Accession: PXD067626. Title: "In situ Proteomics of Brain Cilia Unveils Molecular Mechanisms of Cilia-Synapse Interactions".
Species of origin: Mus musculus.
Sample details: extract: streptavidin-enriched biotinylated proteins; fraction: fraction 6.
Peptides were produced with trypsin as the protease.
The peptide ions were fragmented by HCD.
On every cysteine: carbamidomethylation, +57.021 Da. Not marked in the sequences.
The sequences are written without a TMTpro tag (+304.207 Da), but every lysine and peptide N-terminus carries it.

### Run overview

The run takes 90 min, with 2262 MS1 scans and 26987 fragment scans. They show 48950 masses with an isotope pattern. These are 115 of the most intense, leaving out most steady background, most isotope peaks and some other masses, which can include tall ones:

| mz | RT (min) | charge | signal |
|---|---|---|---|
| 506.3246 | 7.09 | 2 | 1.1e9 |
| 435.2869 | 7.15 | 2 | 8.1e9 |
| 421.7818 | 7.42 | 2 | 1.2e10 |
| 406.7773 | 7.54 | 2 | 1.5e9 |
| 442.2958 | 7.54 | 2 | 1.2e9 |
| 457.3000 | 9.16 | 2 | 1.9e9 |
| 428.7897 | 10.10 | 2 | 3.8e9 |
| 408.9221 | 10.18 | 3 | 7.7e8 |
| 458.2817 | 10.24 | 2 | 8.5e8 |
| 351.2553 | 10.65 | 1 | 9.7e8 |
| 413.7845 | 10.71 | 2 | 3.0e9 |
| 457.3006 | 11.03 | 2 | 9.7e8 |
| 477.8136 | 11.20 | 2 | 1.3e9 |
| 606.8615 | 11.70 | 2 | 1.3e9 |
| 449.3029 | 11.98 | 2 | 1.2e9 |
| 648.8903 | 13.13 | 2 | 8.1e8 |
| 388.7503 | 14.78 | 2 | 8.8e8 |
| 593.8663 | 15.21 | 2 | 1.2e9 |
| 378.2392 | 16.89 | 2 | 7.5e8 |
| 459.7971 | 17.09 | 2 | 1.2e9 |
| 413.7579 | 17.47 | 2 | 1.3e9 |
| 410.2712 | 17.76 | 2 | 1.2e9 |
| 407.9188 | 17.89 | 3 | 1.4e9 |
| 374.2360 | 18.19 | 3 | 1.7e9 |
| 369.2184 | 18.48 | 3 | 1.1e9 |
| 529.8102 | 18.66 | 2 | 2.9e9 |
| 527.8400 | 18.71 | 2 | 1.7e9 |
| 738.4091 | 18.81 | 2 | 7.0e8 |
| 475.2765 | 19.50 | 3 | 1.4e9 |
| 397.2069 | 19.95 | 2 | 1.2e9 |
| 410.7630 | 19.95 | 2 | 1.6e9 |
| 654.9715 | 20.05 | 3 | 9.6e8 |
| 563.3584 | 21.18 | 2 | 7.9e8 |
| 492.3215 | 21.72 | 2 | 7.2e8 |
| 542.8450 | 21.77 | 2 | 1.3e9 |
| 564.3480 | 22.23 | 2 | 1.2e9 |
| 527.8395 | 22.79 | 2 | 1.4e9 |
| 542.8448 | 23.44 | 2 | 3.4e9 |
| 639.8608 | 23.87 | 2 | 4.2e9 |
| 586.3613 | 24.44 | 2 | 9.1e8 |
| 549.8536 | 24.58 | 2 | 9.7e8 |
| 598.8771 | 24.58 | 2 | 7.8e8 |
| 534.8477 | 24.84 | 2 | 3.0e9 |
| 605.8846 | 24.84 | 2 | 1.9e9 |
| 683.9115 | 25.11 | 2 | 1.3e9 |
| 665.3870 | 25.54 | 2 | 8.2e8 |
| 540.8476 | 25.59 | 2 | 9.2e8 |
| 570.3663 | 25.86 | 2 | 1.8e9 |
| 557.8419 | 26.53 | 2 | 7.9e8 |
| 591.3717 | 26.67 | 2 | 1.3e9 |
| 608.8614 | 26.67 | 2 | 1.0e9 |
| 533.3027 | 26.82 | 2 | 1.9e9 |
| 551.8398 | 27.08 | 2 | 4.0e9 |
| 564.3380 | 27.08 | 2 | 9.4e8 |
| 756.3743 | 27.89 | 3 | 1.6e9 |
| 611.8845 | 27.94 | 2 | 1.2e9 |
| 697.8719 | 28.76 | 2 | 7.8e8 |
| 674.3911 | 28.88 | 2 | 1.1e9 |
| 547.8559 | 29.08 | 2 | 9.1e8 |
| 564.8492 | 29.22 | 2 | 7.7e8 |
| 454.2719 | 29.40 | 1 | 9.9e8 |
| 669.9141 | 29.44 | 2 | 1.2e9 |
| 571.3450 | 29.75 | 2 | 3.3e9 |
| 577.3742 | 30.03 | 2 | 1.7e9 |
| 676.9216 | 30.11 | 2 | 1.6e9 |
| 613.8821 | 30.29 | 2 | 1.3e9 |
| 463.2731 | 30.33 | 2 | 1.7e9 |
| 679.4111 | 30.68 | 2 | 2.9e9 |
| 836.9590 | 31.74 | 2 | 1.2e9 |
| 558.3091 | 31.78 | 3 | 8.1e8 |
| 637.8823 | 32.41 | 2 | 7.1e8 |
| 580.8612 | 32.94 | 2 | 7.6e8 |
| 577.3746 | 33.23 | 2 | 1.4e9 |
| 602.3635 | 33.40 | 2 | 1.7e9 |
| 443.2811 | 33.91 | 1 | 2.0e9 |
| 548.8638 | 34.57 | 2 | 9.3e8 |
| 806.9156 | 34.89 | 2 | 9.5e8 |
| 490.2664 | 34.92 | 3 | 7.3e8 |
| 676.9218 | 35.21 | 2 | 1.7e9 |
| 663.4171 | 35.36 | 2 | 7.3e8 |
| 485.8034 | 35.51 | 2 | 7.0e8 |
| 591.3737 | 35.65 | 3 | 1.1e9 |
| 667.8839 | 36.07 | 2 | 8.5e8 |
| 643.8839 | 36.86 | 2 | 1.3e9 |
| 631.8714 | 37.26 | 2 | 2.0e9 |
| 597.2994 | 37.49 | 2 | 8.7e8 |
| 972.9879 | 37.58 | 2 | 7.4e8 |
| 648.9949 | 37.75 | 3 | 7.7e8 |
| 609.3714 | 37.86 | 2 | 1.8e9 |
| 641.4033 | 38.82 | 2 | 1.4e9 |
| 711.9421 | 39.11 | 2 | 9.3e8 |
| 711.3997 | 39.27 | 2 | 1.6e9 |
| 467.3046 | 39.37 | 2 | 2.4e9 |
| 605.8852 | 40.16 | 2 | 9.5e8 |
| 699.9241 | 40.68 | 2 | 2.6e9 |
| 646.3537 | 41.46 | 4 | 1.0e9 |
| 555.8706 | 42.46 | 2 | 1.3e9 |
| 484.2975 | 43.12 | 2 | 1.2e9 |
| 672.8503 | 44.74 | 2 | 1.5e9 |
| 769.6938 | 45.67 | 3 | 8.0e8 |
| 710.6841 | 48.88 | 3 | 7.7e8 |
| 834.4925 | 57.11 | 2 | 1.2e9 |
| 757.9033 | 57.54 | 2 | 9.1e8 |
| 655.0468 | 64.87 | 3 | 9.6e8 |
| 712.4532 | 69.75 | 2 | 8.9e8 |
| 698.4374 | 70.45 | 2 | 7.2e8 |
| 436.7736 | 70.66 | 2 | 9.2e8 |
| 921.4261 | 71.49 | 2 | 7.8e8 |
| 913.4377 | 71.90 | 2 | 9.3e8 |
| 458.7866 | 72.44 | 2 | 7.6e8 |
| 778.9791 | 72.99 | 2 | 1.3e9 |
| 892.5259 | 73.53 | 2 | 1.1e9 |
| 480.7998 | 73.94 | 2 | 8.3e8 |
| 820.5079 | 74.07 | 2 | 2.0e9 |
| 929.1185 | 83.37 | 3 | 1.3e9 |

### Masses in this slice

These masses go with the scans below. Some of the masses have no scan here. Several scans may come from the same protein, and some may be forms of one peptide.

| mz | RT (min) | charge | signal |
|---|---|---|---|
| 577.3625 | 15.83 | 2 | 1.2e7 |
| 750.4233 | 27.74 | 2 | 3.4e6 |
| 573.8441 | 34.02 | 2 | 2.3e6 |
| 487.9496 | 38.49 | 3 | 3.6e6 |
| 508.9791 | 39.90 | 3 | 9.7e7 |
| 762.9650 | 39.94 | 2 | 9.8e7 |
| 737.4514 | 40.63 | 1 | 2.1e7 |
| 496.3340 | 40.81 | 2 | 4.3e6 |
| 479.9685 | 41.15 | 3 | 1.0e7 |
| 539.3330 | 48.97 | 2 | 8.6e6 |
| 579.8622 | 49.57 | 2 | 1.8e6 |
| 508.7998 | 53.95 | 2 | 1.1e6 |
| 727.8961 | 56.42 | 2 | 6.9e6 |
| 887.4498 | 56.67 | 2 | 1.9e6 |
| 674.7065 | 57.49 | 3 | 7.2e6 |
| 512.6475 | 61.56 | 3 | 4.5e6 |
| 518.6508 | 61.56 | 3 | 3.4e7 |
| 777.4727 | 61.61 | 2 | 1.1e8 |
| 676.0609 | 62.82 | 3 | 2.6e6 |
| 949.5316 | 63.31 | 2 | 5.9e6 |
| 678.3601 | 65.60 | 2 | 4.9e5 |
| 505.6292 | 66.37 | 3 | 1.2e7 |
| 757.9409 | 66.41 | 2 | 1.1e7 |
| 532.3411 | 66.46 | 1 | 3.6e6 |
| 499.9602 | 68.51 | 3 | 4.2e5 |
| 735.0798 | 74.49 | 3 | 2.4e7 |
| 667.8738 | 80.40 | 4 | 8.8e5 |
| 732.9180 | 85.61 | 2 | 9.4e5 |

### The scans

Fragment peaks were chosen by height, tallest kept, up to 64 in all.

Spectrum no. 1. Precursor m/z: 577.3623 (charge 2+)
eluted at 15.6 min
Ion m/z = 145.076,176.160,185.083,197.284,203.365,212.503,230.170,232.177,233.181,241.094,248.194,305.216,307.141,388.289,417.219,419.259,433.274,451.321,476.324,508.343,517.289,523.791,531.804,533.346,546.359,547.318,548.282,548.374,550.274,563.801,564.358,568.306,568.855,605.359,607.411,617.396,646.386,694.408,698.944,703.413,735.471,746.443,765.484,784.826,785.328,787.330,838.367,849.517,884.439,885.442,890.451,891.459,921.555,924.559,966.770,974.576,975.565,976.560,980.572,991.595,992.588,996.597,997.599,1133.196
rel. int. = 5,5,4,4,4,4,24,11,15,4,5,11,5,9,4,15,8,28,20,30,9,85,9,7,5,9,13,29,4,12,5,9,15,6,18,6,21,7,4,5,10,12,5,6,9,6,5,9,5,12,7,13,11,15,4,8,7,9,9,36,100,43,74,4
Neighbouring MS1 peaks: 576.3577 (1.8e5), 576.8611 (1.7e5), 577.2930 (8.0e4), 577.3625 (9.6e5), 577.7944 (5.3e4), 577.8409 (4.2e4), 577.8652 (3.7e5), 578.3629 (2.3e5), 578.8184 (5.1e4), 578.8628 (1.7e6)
Leading candidate: unassigned

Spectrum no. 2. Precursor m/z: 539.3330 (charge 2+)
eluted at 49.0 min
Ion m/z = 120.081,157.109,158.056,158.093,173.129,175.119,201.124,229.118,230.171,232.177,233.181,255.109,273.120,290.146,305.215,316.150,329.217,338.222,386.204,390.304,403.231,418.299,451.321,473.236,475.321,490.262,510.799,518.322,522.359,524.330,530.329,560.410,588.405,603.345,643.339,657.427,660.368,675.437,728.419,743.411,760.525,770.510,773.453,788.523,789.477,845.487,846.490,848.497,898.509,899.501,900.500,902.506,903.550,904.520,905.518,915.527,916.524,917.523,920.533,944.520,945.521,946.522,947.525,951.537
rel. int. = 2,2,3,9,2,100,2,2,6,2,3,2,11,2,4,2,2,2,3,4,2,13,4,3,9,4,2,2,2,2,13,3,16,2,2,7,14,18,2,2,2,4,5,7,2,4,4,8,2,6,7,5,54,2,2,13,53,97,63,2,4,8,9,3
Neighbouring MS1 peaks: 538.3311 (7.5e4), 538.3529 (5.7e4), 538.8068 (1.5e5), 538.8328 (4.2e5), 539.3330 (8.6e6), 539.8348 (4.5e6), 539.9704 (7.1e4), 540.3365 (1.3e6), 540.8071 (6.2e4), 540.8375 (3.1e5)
Leading candidate: LGISLDR 0.99
Peak annotations: y1-H2O 157.109, y1-NH3 158.093, int(IS-CO) 173.129, y1 175.119, int(IS) 201.124, int(LD) 229.118, y2-NH3 273.120, y2 290.146, tag ion 305.215, int(SLD) 316.150, y3-NH3 386.204, a1 390.304, y3 403.231, b1 418.299, y4-NH3 473.236, b2 475.321, y4 490.262, precursor-H2O^2 530.329, a3 560.410, b3 588.405, y5 603.345, y6-NH3 643.339, b4-H2O 657.427, y6 660.368, b4 675.437, a5 760.525, b5-H2O 770.510, b5 788.523, b6 903.550

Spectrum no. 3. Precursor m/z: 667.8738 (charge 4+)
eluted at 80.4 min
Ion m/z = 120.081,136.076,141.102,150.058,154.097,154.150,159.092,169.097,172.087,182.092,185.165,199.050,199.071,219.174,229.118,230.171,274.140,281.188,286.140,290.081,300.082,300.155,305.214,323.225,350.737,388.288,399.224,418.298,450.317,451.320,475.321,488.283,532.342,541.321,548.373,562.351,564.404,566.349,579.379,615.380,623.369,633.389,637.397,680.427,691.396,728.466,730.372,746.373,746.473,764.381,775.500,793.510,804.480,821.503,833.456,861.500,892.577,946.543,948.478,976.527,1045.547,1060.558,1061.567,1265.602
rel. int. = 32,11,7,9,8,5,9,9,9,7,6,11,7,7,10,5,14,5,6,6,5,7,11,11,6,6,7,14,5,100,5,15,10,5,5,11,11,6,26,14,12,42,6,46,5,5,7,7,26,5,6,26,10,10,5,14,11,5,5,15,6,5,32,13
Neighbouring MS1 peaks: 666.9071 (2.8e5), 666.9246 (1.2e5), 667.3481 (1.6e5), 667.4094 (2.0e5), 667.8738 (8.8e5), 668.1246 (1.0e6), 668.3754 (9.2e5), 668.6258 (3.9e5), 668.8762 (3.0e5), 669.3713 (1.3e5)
Leading candidate: LGGTIDDCELVEGLVLTQK 0.99
Peak annotations: int(ID) 229.118, int(VEG) 286.140, int(CE) 290.081, int(EGL) 300.155, tag ion 305.214, int(LVEG) 399.224, b1 418.298, y1 451.320, b2 475.321, b3 532.342, y2-NH3 562.351, y2 579.379, b4-H2O 615.380, b4 633.389, y3 680.427, b5-H2O 728.466, b5 746.473, y4-H2O 775.500, y4 793.510, b6 861.500, y5 892.577, b7 976.527, y16-NH3^2 1060.558, b9 1265.602

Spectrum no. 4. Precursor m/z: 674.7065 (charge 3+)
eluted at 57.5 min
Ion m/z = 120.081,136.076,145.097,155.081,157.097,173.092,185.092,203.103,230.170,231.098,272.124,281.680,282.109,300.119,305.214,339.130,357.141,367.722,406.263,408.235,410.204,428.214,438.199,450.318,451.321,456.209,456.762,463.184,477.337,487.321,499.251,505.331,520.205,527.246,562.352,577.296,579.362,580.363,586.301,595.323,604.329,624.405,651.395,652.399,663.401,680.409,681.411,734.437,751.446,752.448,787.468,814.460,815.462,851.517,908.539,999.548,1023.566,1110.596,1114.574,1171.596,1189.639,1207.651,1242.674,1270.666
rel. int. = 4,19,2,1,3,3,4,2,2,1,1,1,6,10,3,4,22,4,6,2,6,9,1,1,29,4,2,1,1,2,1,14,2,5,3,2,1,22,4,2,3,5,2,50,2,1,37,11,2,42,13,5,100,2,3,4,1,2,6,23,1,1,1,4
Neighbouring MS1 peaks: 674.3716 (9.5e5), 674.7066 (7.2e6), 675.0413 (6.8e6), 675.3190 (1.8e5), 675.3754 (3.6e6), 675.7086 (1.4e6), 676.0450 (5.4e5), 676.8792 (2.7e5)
Leading candidate: TVFYPSDGVATEK 0.99
Peak annotations: imm(F) 120.081, imm(Y) 136.076, int(AT-CO) 145.097, int(AT-H2O) 155.081, int(GV) 157.097, int(AT) 173.092, int(PS) 185.092, int(TE-CO) 203.103, int(TE) 231.098, int(DGV) 272.124, y2-H2O^2 281.680, int(PSD-H2O) 282.109, int(PSD) 300.119, tag ion 305.214, int(PSDG) 357.141, y4-H2O^2 367.722, b1 406.263, y1 451.321, int(PSDGV) 456.209, int(YPSD) 463.184, a2 477.337, b2-H2O 487.321, b2 505.331, int(PSDGVA) 527.246, y2-H2O 562.352, y2 580.363, y9-H2O^2 595.323, y9^2 604.329, a3 624.405, b3 652.399, y3-H2O 663.401, y3 681.411, y4-H2O 734.437, y4 752.448, a4 787.468, b4 815.462, y5 851.517, y6 908.539, b6 999.548, y7 1023.566, y8 1110.596, b7 1114.574, b8 1171.596, y9-H2O 1189.639, y9 1207.651, a9 1242.674, b9 1270.666

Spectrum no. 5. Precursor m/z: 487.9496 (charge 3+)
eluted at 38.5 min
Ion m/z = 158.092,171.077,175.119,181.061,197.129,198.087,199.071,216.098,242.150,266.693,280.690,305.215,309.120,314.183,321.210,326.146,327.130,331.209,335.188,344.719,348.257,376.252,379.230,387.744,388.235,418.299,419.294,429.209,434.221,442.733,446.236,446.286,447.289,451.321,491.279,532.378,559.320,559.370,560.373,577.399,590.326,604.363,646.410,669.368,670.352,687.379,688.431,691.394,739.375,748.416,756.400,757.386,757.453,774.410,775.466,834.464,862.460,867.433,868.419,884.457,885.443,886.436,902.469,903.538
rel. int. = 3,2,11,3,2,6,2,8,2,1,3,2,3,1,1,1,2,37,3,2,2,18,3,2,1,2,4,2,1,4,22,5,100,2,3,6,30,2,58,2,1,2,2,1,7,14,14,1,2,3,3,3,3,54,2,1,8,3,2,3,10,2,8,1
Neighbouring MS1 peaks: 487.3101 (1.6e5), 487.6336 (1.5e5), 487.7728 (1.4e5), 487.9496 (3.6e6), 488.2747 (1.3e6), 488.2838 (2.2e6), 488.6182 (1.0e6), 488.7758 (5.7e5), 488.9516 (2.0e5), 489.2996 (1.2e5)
Leading candidate: AAIQSQLDGVR 0.99
Peak annotations: y1-NH3 158.092, y1 175.119, int(QS-H2O) 198.087, int(QS) 216.098, int(IQ) 242.150, tag ion 305.215, y3-NH3 314.183, y3 331.209, y6-H2O^2 335.188, a1 348.257, b1 376.252, a2 419.294, y4-NH3 429.209, y8-H2O^2 442.733, y4 446.236, b2 447.289, a3 532.378, y5 559.320, b3 560.373, y6-H2O 669.368, y6-NH3 670.352, y6 687.379, b4 688.431, y7-H2O 756.400, y7-NH3 757.386, b5-H2O 757.453, y7 774.410, b5 775.466, y8-H2O 884.457, y8-NH3 885.443, y8 902.469

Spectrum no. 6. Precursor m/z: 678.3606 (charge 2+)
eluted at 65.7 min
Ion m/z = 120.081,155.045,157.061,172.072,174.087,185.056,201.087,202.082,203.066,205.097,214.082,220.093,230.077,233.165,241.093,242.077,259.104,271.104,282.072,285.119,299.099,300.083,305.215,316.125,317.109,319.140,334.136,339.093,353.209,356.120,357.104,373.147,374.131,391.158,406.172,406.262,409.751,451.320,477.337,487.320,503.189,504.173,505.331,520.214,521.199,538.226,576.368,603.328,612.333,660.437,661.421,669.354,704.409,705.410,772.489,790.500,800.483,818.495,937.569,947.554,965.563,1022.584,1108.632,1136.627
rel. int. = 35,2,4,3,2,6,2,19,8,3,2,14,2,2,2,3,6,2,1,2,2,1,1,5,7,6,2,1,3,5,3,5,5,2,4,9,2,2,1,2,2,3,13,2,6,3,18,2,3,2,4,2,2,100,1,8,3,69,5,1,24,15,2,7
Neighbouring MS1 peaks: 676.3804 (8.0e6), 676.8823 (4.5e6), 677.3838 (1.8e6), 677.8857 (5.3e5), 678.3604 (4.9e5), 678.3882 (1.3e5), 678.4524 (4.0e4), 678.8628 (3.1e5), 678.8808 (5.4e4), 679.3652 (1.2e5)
Leading candidate: TVAEIFGNSN 0.99
Peak annotations: imm(F) 120.081, int(GN) 172.072, int(AE) 201.087, y2-H2O 202.082, y2-NH3 203.066, int(FG) 205.097, y2 220.093, int(GNS-H2O) 241.093, int(GNS) 259.104, tag ion 305.215, y3-H2O 316.125, y3-NH3 317.109, int(FGN) 319.140, y3 334.136, y4-H2O 373.147, y4-NH3 374.131, y4 391.158, int(FGNS) 406.172, b1 406.262, a2 477.337, b2-H2O 487.320, b2 505.331, y5-H2O 520.214, y5-NH3 521.199, y5 538.226, b3 576.368, precursor-H2O^2 669.354, b4 705.410, a5 790.500, b5-H2O 800.483, b5 818.495, a6 937.569, b6-H2O 947.554, b6 965.563, b7 1022.584, a8 1108.632, b8 1136.627

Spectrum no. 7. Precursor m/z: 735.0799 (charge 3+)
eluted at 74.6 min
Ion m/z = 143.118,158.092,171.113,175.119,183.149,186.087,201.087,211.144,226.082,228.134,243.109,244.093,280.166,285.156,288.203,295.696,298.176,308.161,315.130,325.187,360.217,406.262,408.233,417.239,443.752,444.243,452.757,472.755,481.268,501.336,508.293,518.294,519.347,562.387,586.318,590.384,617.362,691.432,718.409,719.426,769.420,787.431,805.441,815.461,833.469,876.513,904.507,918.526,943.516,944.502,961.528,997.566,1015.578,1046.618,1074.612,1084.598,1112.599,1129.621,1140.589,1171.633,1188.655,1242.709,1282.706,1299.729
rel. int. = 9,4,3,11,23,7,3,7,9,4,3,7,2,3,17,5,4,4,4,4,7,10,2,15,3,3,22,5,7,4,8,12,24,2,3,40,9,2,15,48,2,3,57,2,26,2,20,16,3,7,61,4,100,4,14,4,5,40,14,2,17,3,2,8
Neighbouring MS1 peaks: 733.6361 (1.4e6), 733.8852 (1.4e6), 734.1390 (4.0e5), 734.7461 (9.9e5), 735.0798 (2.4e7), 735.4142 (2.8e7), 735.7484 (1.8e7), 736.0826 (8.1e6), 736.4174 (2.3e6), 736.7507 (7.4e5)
Leading candidate: TLAENAGLNPISTVTELR 0.99
Peak annotations: int(GL-CO) 143.118, y1-NH3 158.092, int(GL) 171.113, y1 175.119, int(PI-CO) 183.149, int(NA) 186.087, int(AE) 201.087, int(PI) 211.144, int(EN-H2O) 226.082, int(LN) 228.134, int(NAG) 243.109, int(EN) 244.093, int(PIS-H2O) 280.166, int(GLN) 285.156, y2 288.203, int(PIS) 298.176, int(AEN) 315.130, int(LNP) 325.187, b1 406.262, b2-H2O 501.336, y9^2 508.293, y4 518.294, b2 519.347, a3 562.387, b3 590.384, y5 617.362, a4 691.432, y6 718.409, b4 719.426, y7-H2O 787.431, y7 805.441, b5-H2O 815.461, b5 833.469, a6 876.513, b6 904.507, y8 918.526, b7-H2O 943.516, b7-NH3 944.502, b7 961.528, y9-H2O 997.566, y9 1015.578, a8 1046.618, b8 1074.612, y10-NH3 1112.599, y10 1129.621, b9-NH3 1171.633, b9 1188.655, y11 1242.709, y12-NH3 1282.706, y12 1299.729

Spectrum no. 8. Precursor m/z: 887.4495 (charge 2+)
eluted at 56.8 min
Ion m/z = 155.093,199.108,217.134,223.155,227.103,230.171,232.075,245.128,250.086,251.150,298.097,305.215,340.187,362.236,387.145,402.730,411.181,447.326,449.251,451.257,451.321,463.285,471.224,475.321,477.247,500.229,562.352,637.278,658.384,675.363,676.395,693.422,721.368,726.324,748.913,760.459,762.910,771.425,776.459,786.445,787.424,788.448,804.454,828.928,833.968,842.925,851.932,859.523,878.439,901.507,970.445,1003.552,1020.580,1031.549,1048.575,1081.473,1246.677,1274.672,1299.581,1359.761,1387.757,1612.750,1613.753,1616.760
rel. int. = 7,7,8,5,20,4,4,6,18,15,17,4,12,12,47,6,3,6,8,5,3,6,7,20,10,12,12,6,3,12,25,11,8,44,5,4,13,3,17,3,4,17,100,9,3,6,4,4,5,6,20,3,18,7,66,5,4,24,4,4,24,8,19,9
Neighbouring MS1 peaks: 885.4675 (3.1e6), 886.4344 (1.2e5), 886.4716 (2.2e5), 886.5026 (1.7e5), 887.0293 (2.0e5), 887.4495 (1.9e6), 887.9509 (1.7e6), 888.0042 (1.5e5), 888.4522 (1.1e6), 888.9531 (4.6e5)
Leading candidate: GISNQPFPELHCA 0.99
Peak annotations: int(PE-CO) 199.108, int(PF-CO) 217.134, int(LH-CO) 223.155, int(PE) 227.103, y2-H2O 232.075, int(PF) 245.128, y2 250.086, int(LH) 251.150, int(HC) 298.097, tag ion 305.215, int(PEL) 340.187, b1 362.236, y3 387.145, int(LHC) 411.181, a2 447.326, int(PFPE) 471.224, b2 475.321, int(PELH) 477.247, y4 500.229, b3 562.352, int(PELHC) 637.278, b4-H2O 658.384, b4 676.395, int(PFPELH) 721.368, y6 726.324, b11^2 762.910, a5 776.459, b5-H2O 786.445, b5-NH3 787.424, b5 804.454, b12^2 842.925, precursor-H2O^2 878.439, b6 901.507, y8 970.445, a7 1020.580, b7-NH3 1031.549, b7 1048.575, y9-NH3 1081.473, a9 1246.677, b9 1274.672, y11 1299.581, a10 1359.761, b10 1387.757

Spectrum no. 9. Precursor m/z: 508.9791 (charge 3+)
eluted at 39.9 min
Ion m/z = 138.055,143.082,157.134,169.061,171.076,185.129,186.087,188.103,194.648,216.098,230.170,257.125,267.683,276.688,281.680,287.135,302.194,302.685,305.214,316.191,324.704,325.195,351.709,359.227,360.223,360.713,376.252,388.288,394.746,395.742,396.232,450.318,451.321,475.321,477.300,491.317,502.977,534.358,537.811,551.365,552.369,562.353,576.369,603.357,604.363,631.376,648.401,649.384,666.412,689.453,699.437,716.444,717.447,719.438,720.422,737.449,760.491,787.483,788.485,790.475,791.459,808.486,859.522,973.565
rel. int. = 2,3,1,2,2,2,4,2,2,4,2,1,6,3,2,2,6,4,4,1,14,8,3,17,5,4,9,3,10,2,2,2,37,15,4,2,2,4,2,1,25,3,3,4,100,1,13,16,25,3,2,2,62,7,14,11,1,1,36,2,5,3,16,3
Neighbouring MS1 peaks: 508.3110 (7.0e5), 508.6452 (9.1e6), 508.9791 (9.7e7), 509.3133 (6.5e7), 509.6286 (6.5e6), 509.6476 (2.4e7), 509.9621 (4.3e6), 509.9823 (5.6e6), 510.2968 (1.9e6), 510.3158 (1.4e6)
Leading candidate: AVELAANTK 0.99
Peak annotations: int(AA) 143.082, int(LA-CO) 157.134, int(LA) 185.129, int(AN) 186.087, int(NT-CO) 188.103, int(NT) 216.098, int(AAN) 257.125, y2-H2O^2 267.683, y2^2 276.688, int(ANT) 287.135, tag ion 305.214, y3-H2O^2 324.704, y3-NH3^2 325.195, y4-H2O^2 360.223, y4-NH3^2 360.713, b1 376.252, y5-H2O^2 395.742, y5-NH3^2 396.232, y1 451.321, b2 475.321, precursor-H2O^3 502.977, y2-H2O 534.358, y2 552.369, a3 576.369, b3 604.363, y3-H2O 648.401, y3-NH3 649.384, y3 666.412, a4 689.453, b4-H2O 699.437, b4 717.447, y4-H2O 719.438, y4-NH3 720.422, y4 737.449, a5 760.491, b5 788.485, y5-H2O 790.475, y5-NH3 791.459, y5 808.486, b6 859.522, b7 973.565

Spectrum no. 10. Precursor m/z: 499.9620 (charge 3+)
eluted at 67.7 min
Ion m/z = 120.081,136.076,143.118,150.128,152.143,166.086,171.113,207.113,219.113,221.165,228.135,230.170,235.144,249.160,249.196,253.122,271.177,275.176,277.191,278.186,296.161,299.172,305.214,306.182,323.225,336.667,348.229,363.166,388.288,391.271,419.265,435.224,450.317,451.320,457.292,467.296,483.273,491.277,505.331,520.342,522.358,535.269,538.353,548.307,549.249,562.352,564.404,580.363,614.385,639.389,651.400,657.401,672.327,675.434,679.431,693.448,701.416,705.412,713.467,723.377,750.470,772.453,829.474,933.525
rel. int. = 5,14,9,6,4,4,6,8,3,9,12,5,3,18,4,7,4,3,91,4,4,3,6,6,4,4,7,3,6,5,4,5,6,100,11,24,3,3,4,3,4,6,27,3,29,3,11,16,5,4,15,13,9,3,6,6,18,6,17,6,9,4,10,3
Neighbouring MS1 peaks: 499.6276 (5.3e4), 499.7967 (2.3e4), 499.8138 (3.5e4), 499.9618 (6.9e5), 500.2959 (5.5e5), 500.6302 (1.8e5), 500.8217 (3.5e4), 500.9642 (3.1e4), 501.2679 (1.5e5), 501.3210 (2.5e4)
Leading candidate: NDITGELK 0.10 or ISQDADLK 0.10 or DDHIGALLALR 0.10 or anything else 0.70
More than one sequence is compatible with the scan.
Peak annotations under the best match: tag ion 305.214, y1 451.320, y2 564.404, y3-H2O 675.434, y3 693.448, y4 750.470

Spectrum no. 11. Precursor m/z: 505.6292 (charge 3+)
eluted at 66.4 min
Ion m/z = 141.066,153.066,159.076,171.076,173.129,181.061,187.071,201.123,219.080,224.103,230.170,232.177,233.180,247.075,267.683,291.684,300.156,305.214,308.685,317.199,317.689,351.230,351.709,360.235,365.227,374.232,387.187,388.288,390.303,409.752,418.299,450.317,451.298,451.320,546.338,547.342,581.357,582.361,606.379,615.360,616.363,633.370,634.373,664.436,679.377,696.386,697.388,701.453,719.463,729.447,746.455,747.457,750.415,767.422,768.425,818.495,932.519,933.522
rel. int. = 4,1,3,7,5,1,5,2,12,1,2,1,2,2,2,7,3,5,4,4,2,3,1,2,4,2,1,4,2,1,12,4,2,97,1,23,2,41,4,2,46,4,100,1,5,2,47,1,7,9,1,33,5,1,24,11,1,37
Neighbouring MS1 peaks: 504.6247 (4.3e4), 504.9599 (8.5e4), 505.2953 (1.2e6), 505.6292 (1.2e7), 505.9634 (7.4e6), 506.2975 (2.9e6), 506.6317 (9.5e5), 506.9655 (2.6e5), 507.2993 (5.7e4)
Leading candidate: LESIADMK 0.99
Peak annotations: int(AD-CO) 159.076, int(SI-CO) 173.129, int(AD) 187.071, int(SI) 201.123, int(DM-CO) 219.080, int(DM) 247.075, y2^2 291.684, int(IAD) 300.156, tag ion 305.214, int(SIAD) 387.187, a1 390.303, b1 418.299, y1 451.320, b2 547.342, y2 582.361, a3 606.379, b3-H2O 616.363, b3 634.373, y3-H2O 679.377, y3 697.388, a4 719.463, b4-H2O 729.447, b4 747.457, y4-H2O 750.415, y4 768.425, b5 818.495, b6 933.522

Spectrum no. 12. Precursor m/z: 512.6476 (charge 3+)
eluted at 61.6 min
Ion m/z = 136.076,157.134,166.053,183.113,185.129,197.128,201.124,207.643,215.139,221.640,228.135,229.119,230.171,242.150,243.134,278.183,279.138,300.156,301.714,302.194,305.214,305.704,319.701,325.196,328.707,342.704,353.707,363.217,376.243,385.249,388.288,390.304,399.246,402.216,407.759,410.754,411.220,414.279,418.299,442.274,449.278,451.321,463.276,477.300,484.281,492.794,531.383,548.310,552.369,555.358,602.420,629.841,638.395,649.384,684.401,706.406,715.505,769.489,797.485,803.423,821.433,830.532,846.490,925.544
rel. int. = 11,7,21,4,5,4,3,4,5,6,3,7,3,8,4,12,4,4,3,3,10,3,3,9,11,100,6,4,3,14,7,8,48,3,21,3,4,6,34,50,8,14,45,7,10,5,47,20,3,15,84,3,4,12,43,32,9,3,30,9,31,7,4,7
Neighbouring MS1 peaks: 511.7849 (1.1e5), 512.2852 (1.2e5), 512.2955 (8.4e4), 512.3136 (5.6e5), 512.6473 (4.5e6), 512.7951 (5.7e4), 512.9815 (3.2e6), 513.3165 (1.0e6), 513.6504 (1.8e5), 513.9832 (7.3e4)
Leading candidate: IIALDGD(-h2o)TK 0.80 or IIALDGDT(-h2o)K 0.10
The site of the modification is ambiguous.
Peak annotations under the best match: int(ALD) 300.156, tag ion 305.214, y3^2 325.196, y4^2 353.707, a1 390.304, y5-H2O^2 402.216, y5^2 411.220, b1 418.299, y1 451.321, b2 531.383, y2 552.369, b3 602.420, y3 649.384, y4 706.406, b4 715.505, y5-H2O 803.423, y5 821.433, b5 830.532

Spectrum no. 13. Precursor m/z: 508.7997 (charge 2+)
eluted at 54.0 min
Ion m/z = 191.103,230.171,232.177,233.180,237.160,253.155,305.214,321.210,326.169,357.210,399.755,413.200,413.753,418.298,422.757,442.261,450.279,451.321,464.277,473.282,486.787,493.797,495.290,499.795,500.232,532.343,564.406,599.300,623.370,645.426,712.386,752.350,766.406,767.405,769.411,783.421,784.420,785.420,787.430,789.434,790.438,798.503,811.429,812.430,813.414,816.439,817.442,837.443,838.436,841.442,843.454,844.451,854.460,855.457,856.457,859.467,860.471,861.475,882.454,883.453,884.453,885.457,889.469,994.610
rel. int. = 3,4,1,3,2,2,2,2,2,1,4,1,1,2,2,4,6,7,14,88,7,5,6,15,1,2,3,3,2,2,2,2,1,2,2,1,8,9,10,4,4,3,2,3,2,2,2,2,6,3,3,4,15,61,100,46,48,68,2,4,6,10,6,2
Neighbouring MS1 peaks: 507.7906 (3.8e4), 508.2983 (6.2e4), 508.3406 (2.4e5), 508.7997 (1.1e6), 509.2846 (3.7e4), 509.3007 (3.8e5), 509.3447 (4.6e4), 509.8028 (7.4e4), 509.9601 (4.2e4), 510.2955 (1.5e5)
Leading candidate: no reliable match

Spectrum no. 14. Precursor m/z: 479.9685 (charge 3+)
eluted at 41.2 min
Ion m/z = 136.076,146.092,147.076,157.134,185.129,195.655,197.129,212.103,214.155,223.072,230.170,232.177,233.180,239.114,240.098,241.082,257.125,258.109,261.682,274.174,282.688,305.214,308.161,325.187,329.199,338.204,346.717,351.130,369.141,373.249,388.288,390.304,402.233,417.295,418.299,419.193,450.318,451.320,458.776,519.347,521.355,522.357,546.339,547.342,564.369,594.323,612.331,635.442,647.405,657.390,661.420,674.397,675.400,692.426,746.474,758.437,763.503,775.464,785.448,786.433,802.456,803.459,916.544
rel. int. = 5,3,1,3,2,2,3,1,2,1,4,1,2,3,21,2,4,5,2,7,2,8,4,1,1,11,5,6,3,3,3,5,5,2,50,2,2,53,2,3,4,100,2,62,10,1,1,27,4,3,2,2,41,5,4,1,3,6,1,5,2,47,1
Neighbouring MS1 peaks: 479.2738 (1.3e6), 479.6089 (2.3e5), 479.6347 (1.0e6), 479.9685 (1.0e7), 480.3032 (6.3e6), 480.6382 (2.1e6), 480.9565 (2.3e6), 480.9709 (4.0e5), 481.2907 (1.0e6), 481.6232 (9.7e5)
Leading candidate: LEQQLAK 0.99
Peak annotations: int(LA-CO) 157.134, int(LA) 185.129, int(EQ-H2O) 240.098, int(QQ) 257.125, int(EQ) 258.109, y2^2 261.682, tag ion 305.214, a1 390.304, b1 418.299, y1 451.320, a2 519.347, y2 522.357, b2 547.342, y3 635.442, a3 647.405, b3-H2O 657.390, b3 675.400, y4-NH3 746.474, y4 763.503, a4 775.464, b4-H2O 785.448, b4-NH3 786.433, b4 803.459, b5 916.544

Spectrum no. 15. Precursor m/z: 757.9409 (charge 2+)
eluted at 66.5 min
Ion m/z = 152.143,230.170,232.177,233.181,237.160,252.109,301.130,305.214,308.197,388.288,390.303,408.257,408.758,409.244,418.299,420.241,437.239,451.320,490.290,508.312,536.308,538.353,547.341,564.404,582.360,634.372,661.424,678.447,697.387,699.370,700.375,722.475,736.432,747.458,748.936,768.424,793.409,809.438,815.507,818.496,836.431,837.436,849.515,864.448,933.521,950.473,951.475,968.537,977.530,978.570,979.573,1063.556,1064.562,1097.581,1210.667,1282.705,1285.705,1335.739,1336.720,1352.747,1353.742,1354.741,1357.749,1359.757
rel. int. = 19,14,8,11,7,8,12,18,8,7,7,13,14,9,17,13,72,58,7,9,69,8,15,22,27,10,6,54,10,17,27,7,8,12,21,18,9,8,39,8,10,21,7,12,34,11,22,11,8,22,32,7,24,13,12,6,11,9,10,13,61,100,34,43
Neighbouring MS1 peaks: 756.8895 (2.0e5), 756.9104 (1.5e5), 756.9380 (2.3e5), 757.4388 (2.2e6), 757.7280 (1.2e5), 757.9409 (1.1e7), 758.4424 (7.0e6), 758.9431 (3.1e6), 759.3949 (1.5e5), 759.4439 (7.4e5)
The same neutral mass as scan 11, in a different charge state and at about the same time. The peaks in common include that scan's b3, b4, b5, b6, y1, y2, y3 and y4.
Leading candidate: LESIADMK 0.99
Peak annotations: tag ion 305.214, a1 390.303, b1 418.299, y1 451.320, b2 547.341, y2 582.360, b3 634.372, y3 697.387, b4 747.458, precursor-H2O^2 748.936, y4 768.424, b5 818.496, b6 933.521, y6 968.537, b7 1064.562, y7 1097.581

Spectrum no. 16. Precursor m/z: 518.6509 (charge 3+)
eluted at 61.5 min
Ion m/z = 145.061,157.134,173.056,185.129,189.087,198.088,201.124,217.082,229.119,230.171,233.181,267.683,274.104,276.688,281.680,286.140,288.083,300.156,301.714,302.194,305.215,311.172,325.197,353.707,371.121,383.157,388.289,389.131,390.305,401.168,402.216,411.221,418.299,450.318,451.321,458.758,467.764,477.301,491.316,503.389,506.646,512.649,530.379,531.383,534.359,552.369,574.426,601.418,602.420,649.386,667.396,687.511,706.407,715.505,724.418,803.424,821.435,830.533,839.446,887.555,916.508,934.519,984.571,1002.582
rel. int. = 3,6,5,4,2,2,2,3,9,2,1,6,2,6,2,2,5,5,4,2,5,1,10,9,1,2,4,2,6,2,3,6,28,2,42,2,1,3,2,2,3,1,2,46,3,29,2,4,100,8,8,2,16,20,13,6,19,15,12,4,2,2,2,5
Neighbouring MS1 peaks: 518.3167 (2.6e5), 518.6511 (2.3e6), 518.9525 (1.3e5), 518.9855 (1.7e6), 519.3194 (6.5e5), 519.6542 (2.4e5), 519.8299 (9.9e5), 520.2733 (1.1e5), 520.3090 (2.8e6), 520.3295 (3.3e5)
Leading candidate: IIALDGDTK 0.99
Peak annotations: int(DG-CO) 145.061, int(IA-CO) 157.134, int(DG) 173.056, int(IA) 185.129, int(DT-CO) 189.087, int(LD-CO) 201.124, int(DT) 217.082, int(LD) 229.119, y2-H2O^2 267.683, int(GDT) 274.104, y2^2 276.688, int(LDG) 286.140, int(DGD) 288.083, int(ALD) 300.156, tag ion 305.215, y3-H2O^2 325.197, y4-H2O^2 353.707, int(DGDT) 389.131, a1 390.305, int(LDGD) 401.168, y5-H2O^2 411.221, b1 418.299, y1 451.321, y6-H2O^2 467.764, a2 503.389, precursor-H2O^3 512.649, b2 531.383, y2-H2O 534.359, y2 552.369, a3 574.426, b3 602.420, y3-H2O 649.386, y3 667.396, a4 687.511, y4-H2O 706.407, b4 715.505, y4 724.418, y5-H2O 821.435, b5 830.533, y5 839.446, b6 887.555, y6-H2O 934.519, b7-H2O 984.571, b7 1002.582

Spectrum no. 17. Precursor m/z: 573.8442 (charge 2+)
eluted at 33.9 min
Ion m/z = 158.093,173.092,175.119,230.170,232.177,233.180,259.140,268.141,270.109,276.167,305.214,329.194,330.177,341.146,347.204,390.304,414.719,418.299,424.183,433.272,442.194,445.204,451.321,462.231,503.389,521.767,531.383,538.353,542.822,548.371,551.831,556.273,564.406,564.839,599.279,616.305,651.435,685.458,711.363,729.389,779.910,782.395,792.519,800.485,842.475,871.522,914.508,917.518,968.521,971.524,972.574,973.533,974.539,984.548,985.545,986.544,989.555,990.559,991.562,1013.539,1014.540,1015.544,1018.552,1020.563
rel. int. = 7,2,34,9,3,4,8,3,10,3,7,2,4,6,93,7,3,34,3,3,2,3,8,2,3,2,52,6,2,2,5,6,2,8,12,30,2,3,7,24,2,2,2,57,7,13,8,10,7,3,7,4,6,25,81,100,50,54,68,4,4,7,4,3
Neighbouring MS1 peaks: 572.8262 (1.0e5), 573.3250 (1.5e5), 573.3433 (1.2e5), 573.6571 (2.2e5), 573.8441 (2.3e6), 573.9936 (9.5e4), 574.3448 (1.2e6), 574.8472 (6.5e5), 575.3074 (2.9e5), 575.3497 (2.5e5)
Leading candidate: LLPGDATR 0.99
Peak annotations: y1-NH3 158.093, int(AT) 173.092, y1 175.119, y2-NH3 259.140, int(PGD) 270.109, y2 276.167, tag ion 305.214, y3-H2O 329.194, y3-NH3 330.177, int(PGDA) 341.146, y3 347.204, a1 390.304, b1 418.299, int(PGDAT) 442.194, y4-NH3 445.204, y4 462.231, a2 503.389, b2 531.383, precursor-H2O^2 564.839, y6-NH3 599.279, y6 616.305, b4 685.458, y7 729.389, b5 800.485, b6 871.522, b7 972.574

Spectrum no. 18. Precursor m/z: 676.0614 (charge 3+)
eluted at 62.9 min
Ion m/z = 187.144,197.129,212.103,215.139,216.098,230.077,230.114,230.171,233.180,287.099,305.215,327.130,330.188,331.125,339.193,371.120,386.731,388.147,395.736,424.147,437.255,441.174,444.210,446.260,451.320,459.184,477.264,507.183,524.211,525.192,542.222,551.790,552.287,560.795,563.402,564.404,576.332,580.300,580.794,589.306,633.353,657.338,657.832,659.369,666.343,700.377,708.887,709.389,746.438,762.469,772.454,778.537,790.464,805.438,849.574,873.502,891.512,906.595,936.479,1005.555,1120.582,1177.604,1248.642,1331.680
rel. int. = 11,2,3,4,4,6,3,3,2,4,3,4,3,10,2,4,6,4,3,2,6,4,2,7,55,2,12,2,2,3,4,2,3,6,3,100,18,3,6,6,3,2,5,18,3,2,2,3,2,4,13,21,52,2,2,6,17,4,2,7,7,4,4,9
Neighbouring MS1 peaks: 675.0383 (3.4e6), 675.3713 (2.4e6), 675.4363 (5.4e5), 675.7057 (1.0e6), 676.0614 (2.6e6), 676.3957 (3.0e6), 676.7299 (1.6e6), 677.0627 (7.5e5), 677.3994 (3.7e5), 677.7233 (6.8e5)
Leading candidate: GDVTITNDGATILK 0.99
Peak annotations: int(TI-CO) 187.144, int(TI-H2O) 197.129, int(GAT-H2O) 212.103, int(TI) 215.139, int(TN) 216.098, int(ND) 230.077, int(GAT) 230.114, int(NDG) 287.099, tag ion 305.215, int(TND) 331.125, int(TNDG) 388.147, int(ITND) 444.210, y1 451.320, b2 477.264, y2 564.404, b3 576.332, b4-H2O 659.369, a5 762.469, b5-H2O 772.454, y4 778.537, b5 790.464, y5 849.574, b6-H2O 873.502, b6 891.512, y6 906.595, b7 1005.555, b8 1120.582, b9 1177.604, b10 1248.642, b11-H2O 1331.680

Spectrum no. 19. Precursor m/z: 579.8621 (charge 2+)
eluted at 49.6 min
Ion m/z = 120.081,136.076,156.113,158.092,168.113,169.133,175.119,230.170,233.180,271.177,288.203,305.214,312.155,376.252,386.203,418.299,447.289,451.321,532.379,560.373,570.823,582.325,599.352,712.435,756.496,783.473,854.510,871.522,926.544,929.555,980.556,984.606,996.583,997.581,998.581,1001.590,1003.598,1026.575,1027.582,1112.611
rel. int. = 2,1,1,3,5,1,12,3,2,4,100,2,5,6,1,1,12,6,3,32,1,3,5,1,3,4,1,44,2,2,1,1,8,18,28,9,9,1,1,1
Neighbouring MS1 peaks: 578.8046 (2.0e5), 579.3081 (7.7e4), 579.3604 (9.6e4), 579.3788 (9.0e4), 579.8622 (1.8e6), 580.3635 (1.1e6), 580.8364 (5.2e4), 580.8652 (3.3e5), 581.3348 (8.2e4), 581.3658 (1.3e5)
Leading candidate: AAIPVDLR 0.99
Peak annotations: y1-NH3 158.092, y1 175.119, y2-NH3 271.177, y2 288.203, tag ion 305.214, int(PVD) 312.155, b1 376.252, y3-NH3 386.203, b2 447.289, a3 532.379, b3 560.373, y5-NH3 582.325, y5 599.352, y6 712.435, b5 756.496, y7 783.473, b6 871.522, b7 984.606

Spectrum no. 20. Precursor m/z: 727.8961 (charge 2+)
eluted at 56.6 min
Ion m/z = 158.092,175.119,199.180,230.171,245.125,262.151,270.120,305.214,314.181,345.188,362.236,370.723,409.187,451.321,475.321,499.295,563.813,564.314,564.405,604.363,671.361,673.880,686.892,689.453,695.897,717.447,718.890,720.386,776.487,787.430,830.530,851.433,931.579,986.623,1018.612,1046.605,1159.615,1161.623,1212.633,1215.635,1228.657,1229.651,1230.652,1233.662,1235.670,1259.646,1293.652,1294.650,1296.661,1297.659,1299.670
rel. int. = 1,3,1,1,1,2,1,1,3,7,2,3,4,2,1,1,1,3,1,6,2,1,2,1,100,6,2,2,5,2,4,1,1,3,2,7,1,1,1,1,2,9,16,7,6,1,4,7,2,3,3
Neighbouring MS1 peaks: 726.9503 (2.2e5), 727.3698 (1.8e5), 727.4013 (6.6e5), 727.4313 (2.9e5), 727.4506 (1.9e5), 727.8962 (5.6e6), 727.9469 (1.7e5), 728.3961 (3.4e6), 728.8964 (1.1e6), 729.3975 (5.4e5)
Leading candidate: GLEILTDM(ox)SR 0.99
Peak annotations: y1-NH3 158.092, y1 175.119, y2-NH3 245.125, y2 262.151, tag ion 305.214, y3-CH4SO 345.188, b1 362.236, y3 409.187, b2 475.321, b3 604.363, a4 689.453, precursor-CH4SO^2 695.897, b4 717.447, precursor-H2O^2 718.890, y7-CH4SO 787.430, b5 830.530, y7 851.433, b6 931.579, a7 1018.612, b7 1046.605

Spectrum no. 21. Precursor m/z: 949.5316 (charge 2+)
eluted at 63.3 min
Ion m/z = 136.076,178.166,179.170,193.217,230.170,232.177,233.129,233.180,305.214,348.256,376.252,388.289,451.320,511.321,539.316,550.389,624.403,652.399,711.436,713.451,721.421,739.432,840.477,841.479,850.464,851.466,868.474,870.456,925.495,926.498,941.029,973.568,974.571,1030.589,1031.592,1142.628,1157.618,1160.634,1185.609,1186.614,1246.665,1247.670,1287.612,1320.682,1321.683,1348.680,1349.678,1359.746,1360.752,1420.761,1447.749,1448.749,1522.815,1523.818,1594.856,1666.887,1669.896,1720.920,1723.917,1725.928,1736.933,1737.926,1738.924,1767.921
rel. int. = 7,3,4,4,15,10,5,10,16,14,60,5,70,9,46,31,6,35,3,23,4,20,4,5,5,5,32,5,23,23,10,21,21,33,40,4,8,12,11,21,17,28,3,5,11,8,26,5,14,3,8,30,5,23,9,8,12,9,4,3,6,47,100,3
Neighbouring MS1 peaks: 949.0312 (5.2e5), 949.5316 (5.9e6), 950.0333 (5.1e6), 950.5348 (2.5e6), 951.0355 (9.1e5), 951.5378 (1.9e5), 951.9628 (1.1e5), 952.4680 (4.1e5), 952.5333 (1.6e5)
Leading candidate: AYLSEGPYYVK 0.99
Peak annotations: imm(Y) 136.076, tag ion 305.214, a1 348.256, b1 376.252, y1 451.320, a2 511.321, b2 539.316, y2 550.389, a3 624.403, b3 652.399, a4 711.436, y3 713.451, b4-H2O 721.421, b4 739.432, a5 840.477, b5-H2O 850.464, b5 868.474, b6 925.495, b6 M+1 926.498, y5 973.568, y5 M+1 974.571, y6 1030.589, y6 M+1 1031.592, a8 1157.618, b8 1185.609, y8 1246.665, a9 1320.682, b9 1348.680, y9 1359.746, b10 1447.749, y10 1522.815

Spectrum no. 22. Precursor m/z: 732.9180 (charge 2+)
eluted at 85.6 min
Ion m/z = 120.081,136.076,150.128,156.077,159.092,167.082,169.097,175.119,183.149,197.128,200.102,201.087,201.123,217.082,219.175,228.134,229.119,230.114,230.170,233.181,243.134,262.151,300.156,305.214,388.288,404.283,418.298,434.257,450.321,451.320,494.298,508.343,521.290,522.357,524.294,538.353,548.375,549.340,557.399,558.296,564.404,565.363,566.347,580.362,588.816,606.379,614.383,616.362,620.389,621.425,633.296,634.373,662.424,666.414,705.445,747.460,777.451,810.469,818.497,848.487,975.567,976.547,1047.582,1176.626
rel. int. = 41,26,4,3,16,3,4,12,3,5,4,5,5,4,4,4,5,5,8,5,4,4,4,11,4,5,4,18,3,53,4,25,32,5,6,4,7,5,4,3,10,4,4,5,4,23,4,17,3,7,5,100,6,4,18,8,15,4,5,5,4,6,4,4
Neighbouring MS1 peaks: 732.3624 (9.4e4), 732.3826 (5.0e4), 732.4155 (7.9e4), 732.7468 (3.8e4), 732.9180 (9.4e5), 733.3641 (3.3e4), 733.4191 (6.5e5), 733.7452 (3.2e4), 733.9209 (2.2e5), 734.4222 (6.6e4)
Leading candidate: unidentified

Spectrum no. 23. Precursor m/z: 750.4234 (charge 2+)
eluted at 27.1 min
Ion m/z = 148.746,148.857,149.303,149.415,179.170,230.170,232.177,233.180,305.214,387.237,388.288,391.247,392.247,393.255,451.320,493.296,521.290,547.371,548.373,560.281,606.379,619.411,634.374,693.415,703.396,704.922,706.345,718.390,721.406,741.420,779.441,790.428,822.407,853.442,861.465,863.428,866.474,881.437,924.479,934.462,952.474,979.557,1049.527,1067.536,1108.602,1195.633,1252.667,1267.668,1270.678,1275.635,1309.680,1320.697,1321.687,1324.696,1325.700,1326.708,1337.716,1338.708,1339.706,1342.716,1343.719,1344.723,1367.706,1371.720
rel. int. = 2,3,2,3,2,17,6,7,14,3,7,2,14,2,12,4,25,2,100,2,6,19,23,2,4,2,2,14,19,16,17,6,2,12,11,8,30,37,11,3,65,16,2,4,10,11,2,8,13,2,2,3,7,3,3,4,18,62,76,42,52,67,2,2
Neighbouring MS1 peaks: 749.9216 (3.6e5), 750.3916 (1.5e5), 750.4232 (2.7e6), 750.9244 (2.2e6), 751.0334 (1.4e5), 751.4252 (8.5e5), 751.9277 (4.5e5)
Leading candidate: SELSCAPK 0.99
Peak annotations: tag ion 305.214, b1 392.247, y1 451.320, a2 493.296, b2 521.290, y2 548.373, a3 606.379, y3 619.411, b3 634.374, a4 693.415, b4-H2O 703.396, b4 721.406, precursor-H2O^2 741.420, y4 779.441, a5 853.442, b5-H2O 863.428, y5 866.474, b5 881.437, a6 924.479, b6-H2O 934.462, b6 952.474, y6 979.557, b7 1049.527, y7 1108.602

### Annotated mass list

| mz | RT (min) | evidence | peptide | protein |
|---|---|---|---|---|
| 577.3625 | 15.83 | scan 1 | unknown | - |
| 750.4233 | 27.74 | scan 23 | SELSCAPK | Coro1c |
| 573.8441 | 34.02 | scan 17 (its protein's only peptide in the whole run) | LLPGDATR | Dmwd (rests on one peptide) |
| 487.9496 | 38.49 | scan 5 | AAIQSQLDGVR | Exoc3 |
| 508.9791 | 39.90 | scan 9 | AVELAANTK | Tkt |
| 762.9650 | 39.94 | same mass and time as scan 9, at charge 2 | AVELAANTK | Tkt |
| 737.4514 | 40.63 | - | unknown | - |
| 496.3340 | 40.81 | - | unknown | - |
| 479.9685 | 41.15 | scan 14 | LEQQLAK | Coro1c (or a close relative) |
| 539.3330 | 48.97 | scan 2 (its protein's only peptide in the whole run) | LGISLDR | Ndufs5 (rests on one peptide) |
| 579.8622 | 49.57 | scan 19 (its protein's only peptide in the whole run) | AAIPVDLR | Gtf3c5 (rests on one peptide) |
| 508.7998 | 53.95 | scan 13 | unknown | - |
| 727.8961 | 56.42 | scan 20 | GLEILTDM(ox)SR | Cct4 |
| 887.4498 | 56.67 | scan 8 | GISNQPFPELHCA | Psmd5 |
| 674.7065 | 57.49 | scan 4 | TVFYPSDGVATEK | Tkt |
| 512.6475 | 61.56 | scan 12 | IIALDGD(-h2o)TK (site uncertain) | Tkt |
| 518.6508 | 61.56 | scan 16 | IIALDGDTK | Tkt |
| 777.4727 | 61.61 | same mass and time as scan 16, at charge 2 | IIALDGDTK | Tkt |
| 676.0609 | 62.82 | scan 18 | GDVTITNDGATILK | Cct4 (or a close relative) |
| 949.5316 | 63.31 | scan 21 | AYLSEGPYYVK | Psmd5 |
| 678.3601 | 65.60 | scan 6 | TVAEIFGNSN | Psmd5 |
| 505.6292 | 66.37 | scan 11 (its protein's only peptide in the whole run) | LESIADMK | Vps45 (rests on one peptide) |
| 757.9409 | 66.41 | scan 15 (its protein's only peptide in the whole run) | LESIADMK | Vps45 (rests on one peptide) |
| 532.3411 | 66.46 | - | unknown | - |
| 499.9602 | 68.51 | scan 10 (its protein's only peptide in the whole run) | NDITGELK (only a guess) | Nqo1, if the peptide is right (rests on one peptide) |
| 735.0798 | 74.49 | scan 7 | TLAENAGLNPISTVTELR | Cct4 |
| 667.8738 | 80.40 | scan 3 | LGGTIDDCELVEGLVLTQK | Cct4 |
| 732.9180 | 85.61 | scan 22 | unknown | - |

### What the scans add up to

- Scans 3, 7, 18 and 20: 4 peptides of T-complex protein 1 subunit delta (Cct4, P80315). These scans cover residues 66-79, 144-153, 214-232 and 464-481 of its 539 residues. 1 of the peptides could also come from a close relative.
- Scans 4, 9, 12 and 16: 3 peptides of Transketolase (Tkt, P40142). These scans cover residues 335-343 and 444-465 of its 623 residues.
- Scans 6, 8 and 21: 3 peptides of 26S proteasome non-ATPase regulatory subunit 5 (Psmd5, Q8BJY1). These scans cover residues 401-413, 468-477 and 483-493 of its 504 residues.
- Scans 14 and 23: 2 peptides of Coronin-1C (Coro1c, Q9WUM4). These scans cover residues 420-427 and 465-471 of its 474 residues. 1 of the peptides could also come from a close relative.